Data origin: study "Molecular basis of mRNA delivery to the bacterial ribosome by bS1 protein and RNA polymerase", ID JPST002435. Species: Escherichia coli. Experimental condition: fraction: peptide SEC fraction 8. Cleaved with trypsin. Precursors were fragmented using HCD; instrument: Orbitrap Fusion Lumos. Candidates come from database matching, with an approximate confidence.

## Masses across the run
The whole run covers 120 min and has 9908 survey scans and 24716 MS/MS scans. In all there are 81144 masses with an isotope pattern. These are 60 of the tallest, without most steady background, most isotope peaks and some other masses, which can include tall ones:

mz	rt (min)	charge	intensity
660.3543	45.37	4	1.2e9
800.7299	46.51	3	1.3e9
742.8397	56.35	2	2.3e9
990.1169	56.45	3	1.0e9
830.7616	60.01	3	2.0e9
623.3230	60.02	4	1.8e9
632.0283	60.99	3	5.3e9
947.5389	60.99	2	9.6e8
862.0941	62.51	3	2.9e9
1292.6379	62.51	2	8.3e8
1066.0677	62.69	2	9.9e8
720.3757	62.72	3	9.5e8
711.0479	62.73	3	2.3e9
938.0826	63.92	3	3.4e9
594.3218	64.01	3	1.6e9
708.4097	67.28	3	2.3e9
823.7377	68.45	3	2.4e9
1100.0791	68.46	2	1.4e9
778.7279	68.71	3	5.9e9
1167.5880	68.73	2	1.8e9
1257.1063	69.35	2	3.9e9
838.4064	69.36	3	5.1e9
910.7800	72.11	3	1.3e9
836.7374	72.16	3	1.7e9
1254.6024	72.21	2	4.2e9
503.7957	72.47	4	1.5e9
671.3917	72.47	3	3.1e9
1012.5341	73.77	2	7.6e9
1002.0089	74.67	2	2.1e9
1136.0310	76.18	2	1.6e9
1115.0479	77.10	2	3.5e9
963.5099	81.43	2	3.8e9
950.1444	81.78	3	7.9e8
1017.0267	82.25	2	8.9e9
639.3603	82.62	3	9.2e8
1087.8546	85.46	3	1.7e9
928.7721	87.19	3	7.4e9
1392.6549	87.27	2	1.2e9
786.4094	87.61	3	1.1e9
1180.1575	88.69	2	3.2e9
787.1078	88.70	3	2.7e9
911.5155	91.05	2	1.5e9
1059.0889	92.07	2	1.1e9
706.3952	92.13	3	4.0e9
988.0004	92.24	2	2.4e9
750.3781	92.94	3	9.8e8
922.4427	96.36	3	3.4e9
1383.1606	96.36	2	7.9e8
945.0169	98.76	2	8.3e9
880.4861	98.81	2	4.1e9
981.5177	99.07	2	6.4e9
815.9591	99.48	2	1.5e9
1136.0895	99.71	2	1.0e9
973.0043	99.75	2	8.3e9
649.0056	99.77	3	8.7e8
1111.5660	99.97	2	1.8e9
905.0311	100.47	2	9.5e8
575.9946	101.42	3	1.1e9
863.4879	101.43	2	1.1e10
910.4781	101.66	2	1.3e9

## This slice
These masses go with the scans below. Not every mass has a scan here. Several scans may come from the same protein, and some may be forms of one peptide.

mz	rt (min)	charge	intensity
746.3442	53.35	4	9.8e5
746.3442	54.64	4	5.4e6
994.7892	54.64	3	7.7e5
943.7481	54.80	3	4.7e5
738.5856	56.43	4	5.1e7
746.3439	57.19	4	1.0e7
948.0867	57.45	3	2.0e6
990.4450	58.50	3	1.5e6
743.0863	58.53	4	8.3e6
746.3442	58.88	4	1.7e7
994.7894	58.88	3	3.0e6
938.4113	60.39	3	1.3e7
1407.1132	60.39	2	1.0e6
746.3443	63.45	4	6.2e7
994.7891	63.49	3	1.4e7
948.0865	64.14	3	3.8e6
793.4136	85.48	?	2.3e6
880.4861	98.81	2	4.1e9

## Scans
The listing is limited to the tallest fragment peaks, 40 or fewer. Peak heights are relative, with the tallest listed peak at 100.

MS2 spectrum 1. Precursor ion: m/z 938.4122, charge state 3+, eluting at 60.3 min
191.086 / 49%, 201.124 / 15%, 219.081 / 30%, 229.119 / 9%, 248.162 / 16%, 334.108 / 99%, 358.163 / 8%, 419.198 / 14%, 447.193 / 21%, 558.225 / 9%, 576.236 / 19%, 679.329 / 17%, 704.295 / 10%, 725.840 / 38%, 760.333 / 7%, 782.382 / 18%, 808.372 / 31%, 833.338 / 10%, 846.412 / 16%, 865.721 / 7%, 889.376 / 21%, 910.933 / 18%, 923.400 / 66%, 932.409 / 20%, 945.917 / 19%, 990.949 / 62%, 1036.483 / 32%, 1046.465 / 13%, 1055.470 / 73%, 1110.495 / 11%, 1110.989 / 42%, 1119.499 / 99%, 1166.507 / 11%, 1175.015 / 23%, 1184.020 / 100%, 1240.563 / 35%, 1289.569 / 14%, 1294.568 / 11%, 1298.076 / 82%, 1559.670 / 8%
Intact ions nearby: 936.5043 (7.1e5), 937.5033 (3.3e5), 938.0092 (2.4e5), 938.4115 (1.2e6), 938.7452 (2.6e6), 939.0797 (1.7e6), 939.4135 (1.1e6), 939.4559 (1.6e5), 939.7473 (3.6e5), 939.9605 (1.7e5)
Ion assignments: a2 at 191.086; int. DL-CO at 201.124; b2 at 219.081; int. DL at 229.119; y2 at 248.162; b3 at 334.108; int. DLE at 358.163; a4 at 419.198; b4 at 447.193; b5-H2O at 558.225; b5 at 576.236; y6 at 679.329; b6 at 704.295; y12++ at 725.840; b12++ at 760.333; y13++ at 782.382; y7 at 808.372; b7 at 833.338; y14++ at 846.412; y21+++ at 865.721; b14++ at 889.376; y15++ at 910.933; y8 at 923.400; p-H2O+++ at 932.409; b15++ at 945.917; y16++ at 990.949; y9 at 1036.483; y17-H2O++ at 1046.465; y17++ at 1055.470; y18-H2O++ at 1110.495; y18-NH3++ at 1110.989; y18++ at 1119.499; y19-H2O++ at 1175.015; y19++ at 1184.020; y20++ at 1240.563; y21-NH3++ at 1289.569; y11 at 1294.568; y21++ at 1298.076
Proposed peptides:
#1 SMDLEQEC[Carbamidomethyl]EQLREELN[Deamidated]ETNSETK (99%)

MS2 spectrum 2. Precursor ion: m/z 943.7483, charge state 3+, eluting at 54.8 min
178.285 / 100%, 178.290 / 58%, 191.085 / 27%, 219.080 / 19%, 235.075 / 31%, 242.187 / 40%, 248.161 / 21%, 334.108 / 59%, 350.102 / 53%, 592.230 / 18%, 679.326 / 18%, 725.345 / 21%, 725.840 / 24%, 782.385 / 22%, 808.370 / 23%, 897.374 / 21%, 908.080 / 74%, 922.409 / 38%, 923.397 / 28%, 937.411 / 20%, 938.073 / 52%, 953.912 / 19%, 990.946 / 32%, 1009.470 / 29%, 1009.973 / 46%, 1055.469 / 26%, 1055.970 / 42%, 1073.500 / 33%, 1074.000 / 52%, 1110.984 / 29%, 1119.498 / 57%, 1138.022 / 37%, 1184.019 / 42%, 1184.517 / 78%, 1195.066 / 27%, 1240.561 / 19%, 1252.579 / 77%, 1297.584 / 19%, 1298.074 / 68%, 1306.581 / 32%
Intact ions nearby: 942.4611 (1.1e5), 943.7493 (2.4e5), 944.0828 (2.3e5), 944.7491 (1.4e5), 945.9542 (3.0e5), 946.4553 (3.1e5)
Compared with scan 1, this peptide measures about 16.01 Da heavier. The peaks in common include scan 1's y12++, y13++, y16++, y17++, y18++, y19++, y20++ and y21++. Shifted by that mass, divided by the ion's charge: scan 1's b5 to 592.230, b14++ to 897.374, b15++ to 953.912.
Ion assignments: b2 at 235.075; y2 at 248.161; b3 at 350.102; b5 at 592.230; y6 at 679.326; y12++ at 725.840; y13++ at 782.385; y7 at 808.370; b14++ at 897.374; p-CH4SO+++ at 922.409; y8 at 923.397; p-NH3+++ at 938.073; b15++ at 953.912; y16++ at 990.946; y17++ at 1055.469; y17++ 13C at 1055.970; y18-NH3++ at 1110.984; y18++ at 1119.498; y19++ at 1184.019; y19++ 13C at 1184.517; y20++ at 1240.561; y21++ at 1298.074
Proposed peptides:
#1 SM[Oxidation]DLEQEC[Carbamidomethyl]EQLREELN[Deamidated]ETNSETK (85%)
#2 anything else (15%)

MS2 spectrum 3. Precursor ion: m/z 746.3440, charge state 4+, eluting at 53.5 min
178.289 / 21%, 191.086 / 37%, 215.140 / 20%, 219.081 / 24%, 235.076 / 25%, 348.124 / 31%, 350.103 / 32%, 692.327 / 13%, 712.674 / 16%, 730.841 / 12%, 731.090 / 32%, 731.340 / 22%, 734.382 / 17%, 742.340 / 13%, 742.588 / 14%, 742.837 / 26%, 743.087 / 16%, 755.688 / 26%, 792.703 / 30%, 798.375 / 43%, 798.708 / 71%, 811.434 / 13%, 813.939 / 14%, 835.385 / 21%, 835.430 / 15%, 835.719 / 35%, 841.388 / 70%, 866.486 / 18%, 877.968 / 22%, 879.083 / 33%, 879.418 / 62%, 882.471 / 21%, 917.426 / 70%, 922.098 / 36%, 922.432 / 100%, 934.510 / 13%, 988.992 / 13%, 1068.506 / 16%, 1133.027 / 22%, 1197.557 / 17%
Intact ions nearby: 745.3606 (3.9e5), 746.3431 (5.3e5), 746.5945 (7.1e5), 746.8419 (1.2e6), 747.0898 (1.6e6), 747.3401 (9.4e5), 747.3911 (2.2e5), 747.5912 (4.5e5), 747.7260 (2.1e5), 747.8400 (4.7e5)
Ion assignments: no assignments
Proposed peptides: unknown

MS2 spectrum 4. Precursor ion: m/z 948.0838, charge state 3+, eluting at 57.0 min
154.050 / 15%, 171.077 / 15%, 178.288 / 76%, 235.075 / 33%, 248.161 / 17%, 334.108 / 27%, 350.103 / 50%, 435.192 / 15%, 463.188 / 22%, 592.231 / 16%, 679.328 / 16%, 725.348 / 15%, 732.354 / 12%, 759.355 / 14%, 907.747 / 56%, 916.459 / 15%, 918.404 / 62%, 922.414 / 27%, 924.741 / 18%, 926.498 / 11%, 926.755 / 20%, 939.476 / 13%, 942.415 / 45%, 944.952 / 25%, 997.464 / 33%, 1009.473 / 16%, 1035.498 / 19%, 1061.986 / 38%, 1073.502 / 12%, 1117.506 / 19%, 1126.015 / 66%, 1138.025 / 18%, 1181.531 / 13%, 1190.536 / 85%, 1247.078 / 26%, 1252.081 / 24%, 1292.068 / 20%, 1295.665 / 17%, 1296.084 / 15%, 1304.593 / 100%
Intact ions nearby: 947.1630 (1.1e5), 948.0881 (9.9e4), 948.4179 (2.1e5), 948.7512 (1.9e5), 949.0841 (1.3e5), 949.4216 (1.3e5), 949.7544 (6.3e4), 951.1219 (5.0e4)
Compared with scan 2, the neutral mass is about 13.01 Da heavier. Shared peaks include that scan's b2, b3, b5, y2 and y6. Moved by the same mass, divided by the ion's charge: that scan's y16++ to 997.464, y17++ to 1061.986, y18++ to 1126.015, y19++ to 1190.536, y20++ to 1247.078.
Ion assignments: b2-CH4SO at 171.077; b2 at 235.075; y2 at 248.161; b3 at 350.103; a4 at 435.192; b4 at 463.188; b5 at 592.231; y6 at 679.328; y12++ at 725.348; y8 at 922.414; p-CH4SO+++ at 926.755; p-NH3+++ at 942.415; y16++ at 997.464; y9 at 1035.498; y17++ at 1061.986; y18-NH3++ at 1117.506; y18++ at 1126.015; y19-H2O++ at 1181.531; y19++ at 1190.536; y20++ at 1247.078; y21-NH3++ at 1296.084; y21++ at 1304.593
Proposed peptides:
#1 SM[Oxidation]DLEQEC[Propionamide]EQLREELNETNSETK (70%)
#2 anything else (30%)

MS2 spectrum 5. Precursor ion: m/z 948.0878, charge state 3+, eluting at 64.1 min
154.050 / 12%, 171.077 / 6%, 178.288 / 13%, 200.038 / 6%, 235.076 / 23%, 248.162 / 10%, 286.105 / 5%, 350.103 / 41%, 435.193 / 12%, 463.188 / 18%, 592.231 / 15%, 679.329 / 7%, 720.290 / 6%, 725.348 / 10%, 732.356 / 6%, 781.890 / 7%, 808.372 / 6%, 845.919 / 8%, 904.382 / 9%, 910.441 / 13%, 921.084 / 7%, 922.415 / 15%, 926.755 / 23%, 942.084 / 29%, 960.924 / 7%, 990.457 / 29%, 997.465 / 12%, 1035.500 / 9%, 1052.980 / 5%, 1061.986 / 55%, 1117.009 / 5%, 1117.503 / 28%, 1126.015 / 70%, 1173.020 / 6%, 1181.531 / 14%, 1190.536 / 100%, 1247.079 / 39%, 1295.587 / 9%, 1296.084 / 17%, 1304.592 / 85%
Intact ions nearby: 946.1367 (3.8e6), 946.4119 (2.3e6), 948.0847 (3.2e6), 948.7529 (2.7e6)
Against scan 2, the neutral mass is about 13.02 Da heavier. The peaks in common include scan 2's b2, b3, b5, y2, y6 and y7. Moved by the same mass, divided by the ion's charge: scan 2's y17++ to 1061.986, y18++ to 1126.015, y19++ to 1190.536, y20++ to 1247.079, y21++ to 1304.592.
Ion assignments: b2-CH4SO at 171.077; b2 at 235.076; y2 at 248.162; b3-CH4SO at 286.105; b3 at 350.103; a4 at 435.193; b4 at 463.188; b5 at 592.231; y6 at 679.329; b6 at 720.290; y12++ at 725.348; y13++ at 781.890; y7 at 808.372; y14++ at 845.919; b14++ at 904.382; y15++ at 910.441; y8 at 922.415; p-CH4SO+++ at 926.755; p-H2O+++ at 942.084; b15++ at 960.924; y16++ at 990.457; y9 at 1035.500; y17-H2O++ at 1052.980; y17++ at 1061.986; y18-H2O++ at 1117.009; y18-NH3++ at 1117.503; y18++ at 1126.015; y19-H2O++ at 1181.531; y19++ at 1190.536; y20++ at 1247.079; y21-H2O++ at 1295.587; y21-NH3++ at 1296.084; y21++ at 1304.592
Proposed peptides:
#1 SM[Oxidation]DLEQE[Methyl]C[Carbamidomethyl]EQLREELNETNSETK (85%)
#2 anything else (15%)

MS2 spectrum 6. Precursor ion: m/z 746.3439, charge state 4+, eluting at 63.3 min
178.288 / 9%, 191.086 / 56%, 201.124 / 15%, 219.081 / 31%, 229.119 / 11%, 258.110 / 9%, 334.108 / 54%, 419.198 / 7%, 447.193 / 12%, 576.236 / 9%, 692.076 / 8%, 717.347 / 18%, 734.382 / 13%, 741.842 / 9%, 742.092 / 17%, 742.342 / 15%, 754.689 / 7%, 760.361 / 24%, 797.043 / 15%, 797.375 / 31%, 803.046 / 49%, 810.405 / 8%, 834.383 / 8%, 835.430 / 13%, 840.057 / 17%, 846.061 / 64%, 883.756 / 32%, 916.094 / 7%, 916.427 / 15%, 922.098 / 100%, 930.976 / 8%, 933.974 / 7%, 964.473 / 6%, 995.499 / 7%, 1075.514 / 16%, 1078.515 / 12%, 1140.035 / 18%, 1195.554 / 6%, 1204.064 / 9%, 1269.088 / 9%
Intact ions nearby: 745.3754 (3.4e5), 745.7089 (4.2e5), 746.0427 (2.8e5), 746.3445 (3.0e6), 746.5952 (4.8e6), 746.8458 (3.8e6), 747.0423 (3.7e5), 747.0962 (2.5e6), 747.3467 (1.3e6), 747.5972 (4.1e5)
Ion assignments: a2 at 191.086; int. DL-CO at 201.124; b2 at 219.081; int. DL at 229.119; int. EQ at 258.110; b3 at 334.108; a4 at 419.198; b4 at 447.193; b5 at 576.236; y17+++ at 717.347; y6 at 734.382; p-H2O++++ at 741.842; p-NH3++++ at 742.092; p-NH3++++ 13C at 742.342; y18+++ at 760.361; y19+++ at 803.046; y13++ at 810.405; y7 at 835.430; y20+++ at 846.061; y21+++ at 883.756; y22+++ at 922.098; y15++ at 930.976; y8 at 964.473; y16++ at 995.499; y17++ at 1075.514; y9 at 1078.515; y18++ at 1140.035; y19-NH3++ at 1195.554; y19++ at 1204.064
Proposed peptides:
#1 SMDLEQEC[Carbamidomethyl]EQLRE[Methyl]ELNETNSETKR (35%)
#2 SMDLEQEC[Carbamidomethyl]EQLREE[Methyl]LNETNSETKR (35%)
#3 SMDLEQEC[Carbamidomethyl]EQLR[Methyl]EELNETNSETKR (15%)
These differ only in where the modification sits.

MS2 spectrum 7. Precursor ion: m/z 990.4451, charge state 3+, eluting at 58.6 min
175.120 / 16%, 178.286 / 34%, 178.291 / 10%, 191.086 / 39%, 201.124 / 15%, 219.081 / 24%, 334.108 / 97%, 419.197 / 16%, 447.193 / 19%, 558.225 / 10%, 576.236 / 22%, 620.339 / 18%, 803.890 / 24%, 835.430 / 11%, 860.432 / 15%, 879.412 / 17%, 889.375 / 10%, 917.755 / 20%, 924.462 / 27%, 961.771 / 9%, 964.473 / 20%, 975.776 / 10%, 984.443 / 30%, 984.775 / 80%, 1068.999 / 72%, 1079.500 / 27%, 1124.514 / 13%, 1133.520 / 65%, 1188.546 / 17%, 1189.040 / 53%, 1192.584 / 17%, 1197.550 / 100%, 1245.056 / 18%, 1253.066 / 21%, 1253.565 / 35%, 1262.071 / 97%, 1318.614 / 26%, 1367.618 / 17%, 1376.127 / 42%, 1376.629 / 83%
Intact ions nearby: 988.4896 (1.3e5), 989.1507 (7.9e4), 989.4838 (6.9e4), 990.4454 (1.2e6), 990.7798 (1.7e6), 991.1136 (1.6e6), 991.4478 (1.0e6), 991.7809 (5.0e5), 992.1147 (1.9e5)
Against scan 1, this peptide measures about 156.10 Da heavier. Shared peaks include that scan's b2, b3, b4, b5 and b14++. Shifted by that mass, divided by the ion's charge: that scan's y6 to 835.430 (y7 here), y7 to 964.473 (y8 here), y8 to 1079.500 (y9 here), y9 to 1192.584 (y10 here), y12++ to 803.890 (y13++ here).
Ion assignments: y1 at 175.120; a2 at 191.086; b2 at 219.081; b3 at 334.108; a4 at 419.197; b4 at 447.193; b5-H2O at 558.225; b5 at 576.236; y5 at 620.339; y13++ at 803.890; y7 at 835.430; y14++ at 860.432; y21+++ at 879.412; b14++ at 889.375; y22+++ at 917.755; y15++ at 924.462; y8 at 964.473; p-H2O+++ at 984.443; p-NH3+++ at 984.775; y17++ at 1068.999; y9 at 1079.500; y18-H2O++ at 1124.514; y18++ at 1133.520; y19-H2O++ at 1188.546; y19-NH3++ at 1189.040; y10 at 1192.584; y19++ at 1197.550; y20-H2O++ at 1253.066; y20-NH3++ at 1253.565; y20++ at 1262.071; y21++ at 1318.614; y22-NH3++ at 1367.618; y22++ at 1376.127; y22++ 13C at 1376.629
Proposed peptides:
#1 SMDLEQEC[Carbamidomethyl]EQLREELN[Deamidated]ETNSETKR (99%)

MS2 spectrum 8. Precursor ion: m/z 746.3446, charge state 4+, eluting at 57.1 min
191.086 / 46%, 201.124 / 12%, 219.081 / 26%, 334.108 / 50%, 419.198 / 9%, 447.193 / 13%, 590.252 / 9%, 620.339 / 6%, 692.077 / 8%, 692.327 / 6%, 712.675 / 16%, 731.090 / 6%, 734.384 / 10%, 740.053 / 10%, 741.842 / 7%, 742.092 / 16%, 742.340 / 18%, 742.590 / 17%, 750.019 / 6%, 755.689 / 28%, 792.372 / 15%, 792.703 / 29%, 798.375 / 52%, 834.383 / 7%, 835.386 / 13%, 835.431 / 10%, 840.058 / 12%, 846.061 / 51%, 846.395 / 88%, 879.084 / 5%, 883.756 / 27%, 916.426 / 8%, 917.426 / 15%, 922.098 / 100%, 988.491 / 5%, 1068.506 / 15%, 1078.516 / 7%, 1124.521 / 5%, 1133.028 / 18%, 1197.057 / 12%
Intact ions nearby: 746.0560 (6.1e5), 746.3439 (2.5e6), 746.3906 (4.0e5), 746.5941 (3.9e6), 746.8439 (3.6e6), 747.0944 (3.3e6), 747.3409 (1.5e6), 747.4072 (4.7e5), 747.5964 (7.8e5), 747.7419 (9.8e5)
Ion assignments: a2 at 191.086; b2 at 219.081; b3 at 334.108; a4 at 419.198; b4 at 447.193; b5 at 590.252; y5 at 620.339; y17+++ at 712.675; y6 at 734.384; p-H2O++++ at 741.842; p-NH3++++ at 742.092; p-NH3++++ 13C at 742.340; p-NH3++++ 13C2 at 742.590; y18+++ at 755.689; y19+++ at 798.375; y7 at 835.431; y20+++ at 846.061; y20+++ 13C at 846.395; y21+++ at 883.756; y22+++ at 922.098; y16++ at 988.491; y17++ at 1068.506; y9 at 1078.516; y18-NH3++ at 1124.521; y18++ at 1133.028; y19++ at 1197.057
Proposed peptides:
#1 SMDLE[Methyl]QEC[Carbamidomethyl]EQLREELNETNSETKR (40%)
#2 anything else (60%)

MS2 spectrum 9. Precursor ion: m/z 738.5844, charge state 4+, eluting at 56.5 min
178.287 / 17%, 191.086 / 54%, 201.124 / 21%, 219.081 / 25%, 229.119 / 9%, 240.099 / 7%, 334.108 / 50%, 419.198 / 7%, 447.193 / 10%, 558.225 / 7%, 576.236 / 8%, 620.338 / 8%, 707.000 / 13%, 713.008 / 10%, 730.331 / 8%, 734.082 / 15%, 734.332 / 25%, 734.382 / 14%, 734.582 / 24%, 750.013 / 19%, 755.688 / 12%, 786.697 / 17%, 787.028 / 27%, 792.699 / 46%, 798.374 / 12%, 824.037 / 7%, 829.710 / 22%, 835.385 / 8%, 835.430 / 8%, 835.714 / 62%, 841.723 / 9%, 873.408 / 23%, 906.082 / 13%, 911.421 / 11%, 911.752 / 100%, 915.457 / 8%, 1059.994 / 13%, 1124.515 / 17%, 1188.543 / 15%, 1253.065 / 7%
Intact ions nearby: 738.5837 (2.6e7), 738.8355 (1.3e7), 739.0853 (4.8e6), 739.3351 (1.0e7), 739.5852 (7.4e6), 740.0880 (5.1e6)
Ion assignments: a2 at 191.086; int. DL-CO at 201.124; b2 at 219.081; int. DL at 229.119; b3 at 334.108; a4 at 419.198; b4 at 447.193; b5-H2O at 558.225; b5 at 576.236; y5 at 620.338; y17+++ at 707.000; p-H2O++++ at 734.082; p-NH3++++ at 734.332; y6 at 734.382; p-NH3++++ 13C at 734.582; y18+++ at 750.013; y19+++ at 792.699; y7 at 835.430; y20+++ at 835.714; y21+++ at 873.408; y22+++ at 911.752; y15++ at 915.457; y17++ at 1059.994; y18++ at 1124.515; y19++ at 1188.543; y20++ at 1253.065
Proposed peptides:
#1 SMDLEQEC[Carbamidomethyl]EQLREELN[Ammonia-loss]ETNSETKR (30%)
#2 SMDLEQEC[Carbamidomethyl]EQ[Ammonia-loss]LREELNETNSETKR (5%)
#3 anything else (65%)
These differ only in where the modification sits.

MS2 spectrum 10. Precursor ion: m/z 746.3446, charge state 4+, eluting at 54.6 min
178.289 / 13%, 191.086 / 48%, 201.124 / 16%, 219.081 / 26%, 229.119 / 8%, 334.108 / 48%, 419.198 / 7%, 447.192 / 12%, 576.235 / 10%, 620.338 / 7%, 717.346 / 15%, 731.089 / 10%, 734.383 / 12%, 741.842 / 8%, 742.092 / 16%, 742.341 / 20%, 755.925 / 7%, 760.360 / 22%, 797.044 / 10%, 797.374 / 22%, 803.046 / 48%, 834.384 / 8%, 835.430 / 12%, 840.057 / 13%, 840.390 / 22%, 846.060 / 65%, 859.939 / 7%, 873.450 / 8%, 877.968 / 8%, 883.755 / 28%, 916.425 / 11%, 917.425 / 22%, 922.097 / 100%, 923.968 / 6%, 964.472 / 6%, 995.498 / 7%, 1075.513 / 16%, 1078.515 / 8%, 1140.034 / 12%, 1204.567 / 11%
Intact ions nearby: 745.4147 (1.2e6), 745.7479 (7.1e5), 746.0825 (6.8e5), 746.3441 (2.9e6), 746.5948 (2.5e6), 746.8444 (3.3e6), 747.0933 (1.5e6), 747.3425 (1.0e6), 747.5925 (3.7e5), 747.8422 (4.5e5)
Relative to scan 7, the neutral mass is about 13.04 Da heavier. Shared peaks include that scan's b2, b3, b4, b5, y5, y7 and y8. Moved by the same mass, divided by the ion's charge: that scan's y17++ to 1075.513, y18++ to 1140.034, y21+++ to 883.755, y22+++ to 922.097.
Ion assignments: a2 at 191.086; int. DL-CO at 201.124; b2 at 219.081; int. DL at 229.119; b3 at 334.108; a4 at 419.198; b4 at 447.192; b5 at 576.235; y5 at 620.338; y17+++ at 717.346; y6 at 734.383; p-H2O++++ at 741.842; p-NH3++++ at 742.092; p-NH3++++ 13C at 742.341; y18+++ at 760.360; y19+++ at 803.046; y7 at 835.430; y20+++ at 846.060; y14++ at 859.939; y21+++ at 883.755; y22+++ at 922.097; y15++ at 923.968; y8 at 964.472; y16++ at 995.498; y17++ at 1075.513; y9 at 1078.515; y18++ at 1140.034
Proposed peptides:
#1 SMDLEQEC[Carbamidomethyl]E[Methyl]QLREELNETNSETKR (85%)
#2 anything else (15%)

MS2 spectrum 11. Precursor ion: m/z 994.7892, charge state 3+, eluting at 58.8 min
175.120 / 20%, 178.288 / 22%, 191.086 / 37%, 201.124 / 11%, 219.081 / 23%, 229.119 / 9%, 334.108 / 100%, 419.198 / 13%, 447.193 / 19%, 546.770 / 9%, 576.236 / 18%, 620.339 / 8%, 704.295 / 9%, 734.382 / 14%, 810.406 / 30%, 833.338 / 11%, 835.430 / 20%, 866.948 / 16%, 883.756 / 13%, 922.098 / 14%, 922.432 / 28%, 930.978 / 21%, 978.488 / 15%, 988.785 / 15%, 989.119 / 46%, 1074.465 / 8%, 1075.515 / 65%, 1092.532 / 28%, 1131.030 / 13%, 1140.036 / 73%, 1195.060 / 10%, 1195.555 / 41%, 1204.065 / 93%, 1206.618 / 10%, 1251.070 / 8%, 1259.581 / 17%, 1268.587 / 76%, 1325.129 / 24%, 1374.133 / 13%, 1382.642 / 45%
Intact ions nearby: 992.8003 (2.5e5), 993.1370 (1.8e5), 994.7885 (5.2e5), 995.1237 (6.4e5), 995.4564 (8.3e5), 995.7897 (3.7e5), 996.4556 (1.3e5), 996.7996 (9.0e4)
The same neutral mass as scan 10, in a different charge state, but 4 min later. A modification may sit on another residue here, which would move the fragments between the two sites. Recurring here: scan 10's b5, y5, y6, y7, y17++, y18++, y21+++ and y22+++.
Ion assignments: y1 at 175.120; a2 at 191.086; int. DL-CO at 201.124; b2 at 219.081; int. DL at 229.119; b3 at 334.108; a4 at 419.198; b4 at 447.193; y9++ at 546.770; b5 at 576.236; y5 at 620.339; b6 at 704.295; y6 at 734.382; y13++ at 810.406; b7 at 833.338; y7 at 835.430; y14++ at 866.948; y21+++ at 883.756; y22+++ at 922.098; y22+++ 13C at 922.432; y15++ at 930.978; y8 at 978.488; p-H2O+++ at 988.785; p-NH3+++ at 989.119; b17++ at 1074.465; y17++ at 1075.515; y9 at 1092.532; y18-H2O++ at 1131.030; y18++ at 1140.036; y19-H2O++ at 1195.060; y19-NH3++ at 1195.555; y19++ at 1204.065; y20-H2O++ at 1259.581; y20++ at 1268.587; y21++ at 1325.129; y22-NH3++ at 1374.133; y22++ at 1382.642
Proposed peptides:
#1 SMDLEQEC[Carbamidomethyl]EQLREELNE[Methyl]TNSETKR (90%)

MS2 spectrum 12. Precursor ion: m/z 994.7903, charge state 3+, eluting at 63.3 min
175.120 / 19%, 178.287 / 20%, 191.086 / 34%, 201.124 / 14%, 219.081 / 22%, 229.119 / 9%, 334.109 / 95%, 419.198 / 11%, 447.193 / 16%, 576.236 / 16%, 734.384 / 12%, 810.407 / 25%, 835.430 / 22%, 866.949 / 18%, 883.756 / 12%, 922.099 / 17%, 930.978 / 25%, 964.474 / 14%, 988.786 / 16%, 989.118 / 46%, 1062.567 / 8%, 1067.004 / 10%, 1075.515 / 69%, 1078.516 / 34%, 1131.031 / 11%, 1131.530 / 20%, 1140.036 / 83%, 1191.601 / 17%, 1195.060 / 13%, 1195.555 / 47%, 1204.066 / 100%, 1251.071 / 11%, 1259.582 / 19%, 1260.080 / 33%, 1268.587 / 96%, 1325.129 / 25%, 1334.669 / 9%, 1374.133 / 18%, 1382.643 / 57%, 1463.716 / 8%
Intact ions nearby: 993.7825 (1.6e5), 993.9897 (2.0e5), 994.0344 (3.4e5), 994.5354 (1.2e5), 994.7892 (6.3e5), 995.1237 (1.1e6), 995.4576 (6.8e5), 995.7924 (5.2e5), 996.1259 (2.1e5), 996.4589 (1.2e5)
Same neutral mass as scan 10, at another charge, but 9 min later. A modification may sit on another residue here, which would move the fragments between the two sites. Shared peaks include scan 10's y6, y7, y8, y9, y17++, y18++, y21+++ and y22+++.
Ion assignments: y1 at 175.120; a2 at 191.086; int. DL-CO at 201.124; b2 at 219.081; int. DL at 229.119; b3 at 334.109; a4 at 419.198; b4 at 447.193; b5 at 576.236; y6 at 734.384; y13++ at 810.407; y7 at 835.430; y14++ at 866.949; y21+++ at 883.756; y22+++ at 922.099; y15++ at 930.978; y8 at 964.474; p-H2O+++ at 988.786; p-NH3+++ at 989.118; y17-NH3++ at 1067.004; y17++ at 1075.515; y9 at 1078.516; y18-H2O++ at 1131.031; y18-NH3++ at 1131.530; y18++ at 1140.036; y10 at 1191.601; y19-H2O++ at 1195.060; y19-NH3++ at 1195.555; y19++ at 1204.066; y20-H2O++ at 1259.582; y20-NH3++ at 1260.080; y20++ at 1268.587; y21++ at 1325.129; y11 at 1334.669; y22-NH3++ at 1374.133; y22++ at 1382.643; y12 at 1463.716
Proposed peptides:
#1 SMDLEQEC[Carbamidomethyl]EQLREE[Methyl]LNETNSETKR (60%)
#2 SMDLEQEC[Carbamidomethyl]EQLRE[Methyl]ELNETNSETKR (25%)
#3 anything else (15%)
These differ only in where the modification sits.

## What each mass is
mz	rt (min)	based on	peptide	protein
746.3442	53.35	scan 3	no label	-
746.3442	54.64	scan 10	SMDLEQEC[Carbamidomethyl]E[Methyl]QLREELNETNSETKR	rpoC
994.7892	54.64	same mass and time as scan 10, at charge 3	SMDLEQEC[Carbamidomethyl]E[Methyl]QLREELNETNSETKR	rpoC
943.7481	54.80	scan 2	SM[Oxidation]DLEQEC[Carbamidomethyl]EQLREELN[Deamidated]ETNSETK	rpoC
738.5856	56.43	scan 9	SMDLEQEC[Carbamidomethyl]EQLREELN[Ammonia-loss]ETNSETKR (only a guess)	rpoC, if the peptide is right
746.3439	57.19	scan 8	SMDLE[Methyl]QEC[Carbamidomethyl]EQLREELNETNSETKR (only a guess)	rpoC, if the peptide is right
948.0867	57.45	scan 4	SM[Oxidation]DLEQEC[Propionamide]EQLREELNETNSETK (uncertain)	rpoC, if the peptide is right
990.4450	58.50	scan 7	SMDLEQEC[Carbamidomethyl]EQLREELN[Deamidated]ETNSETKR	rpoC
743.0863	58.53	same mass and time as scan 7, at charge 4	SMDLEQEC[Carbamidomethyl]EQLREELN[Deamidated]ETNSETKR	rpoC
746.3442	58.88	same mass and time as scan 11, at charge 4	SMDLEQEC[Carbamidomethyl]EQLREELNE[Methyl]TNSETKR	rpoC
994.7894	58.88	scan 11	SMDLEQEC[Carbamidomethyl]EQLREELNE[Methyl]TNSETKR	rpoC
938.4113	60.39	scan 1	SMDLEQEC[Carbamidomethyl]EQLREELN[Deamidated]ETNSETK	rpoC
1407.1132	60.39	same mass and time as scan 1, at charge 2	SMDLEQEC[Carbamidomethyl]EQLREELN[Deamidated]ETNSETK	rpoC
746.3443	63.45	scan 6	SMDLEQEC[Carbamidomethyl]EQLRE[Methyl]ELNETNSETKR (site uncertain)	rpoC
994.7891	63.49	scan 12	SMDLEQEC[Carbamidomethyl]EQLREE[Methyl]LNETNSETKR (site uncertain)	rpoC
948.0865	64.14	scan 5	SM[Oxidation]DLEQE[Methyl]C[Carbamidomethyl]EQLREELNETNSETK	rpoC
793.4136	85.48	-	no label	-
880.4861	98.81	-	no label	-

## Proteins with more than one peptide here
- Scans 1, 2, 5, 6, 7, 10, 11 and 12: 2 peptides of DNA-directed RNA polymerase subunit beta' (rpoC, P0A8T8). These scans cover residues 191-214 of its 1407 residues. Scans 4, 8 and 9 may belong here too.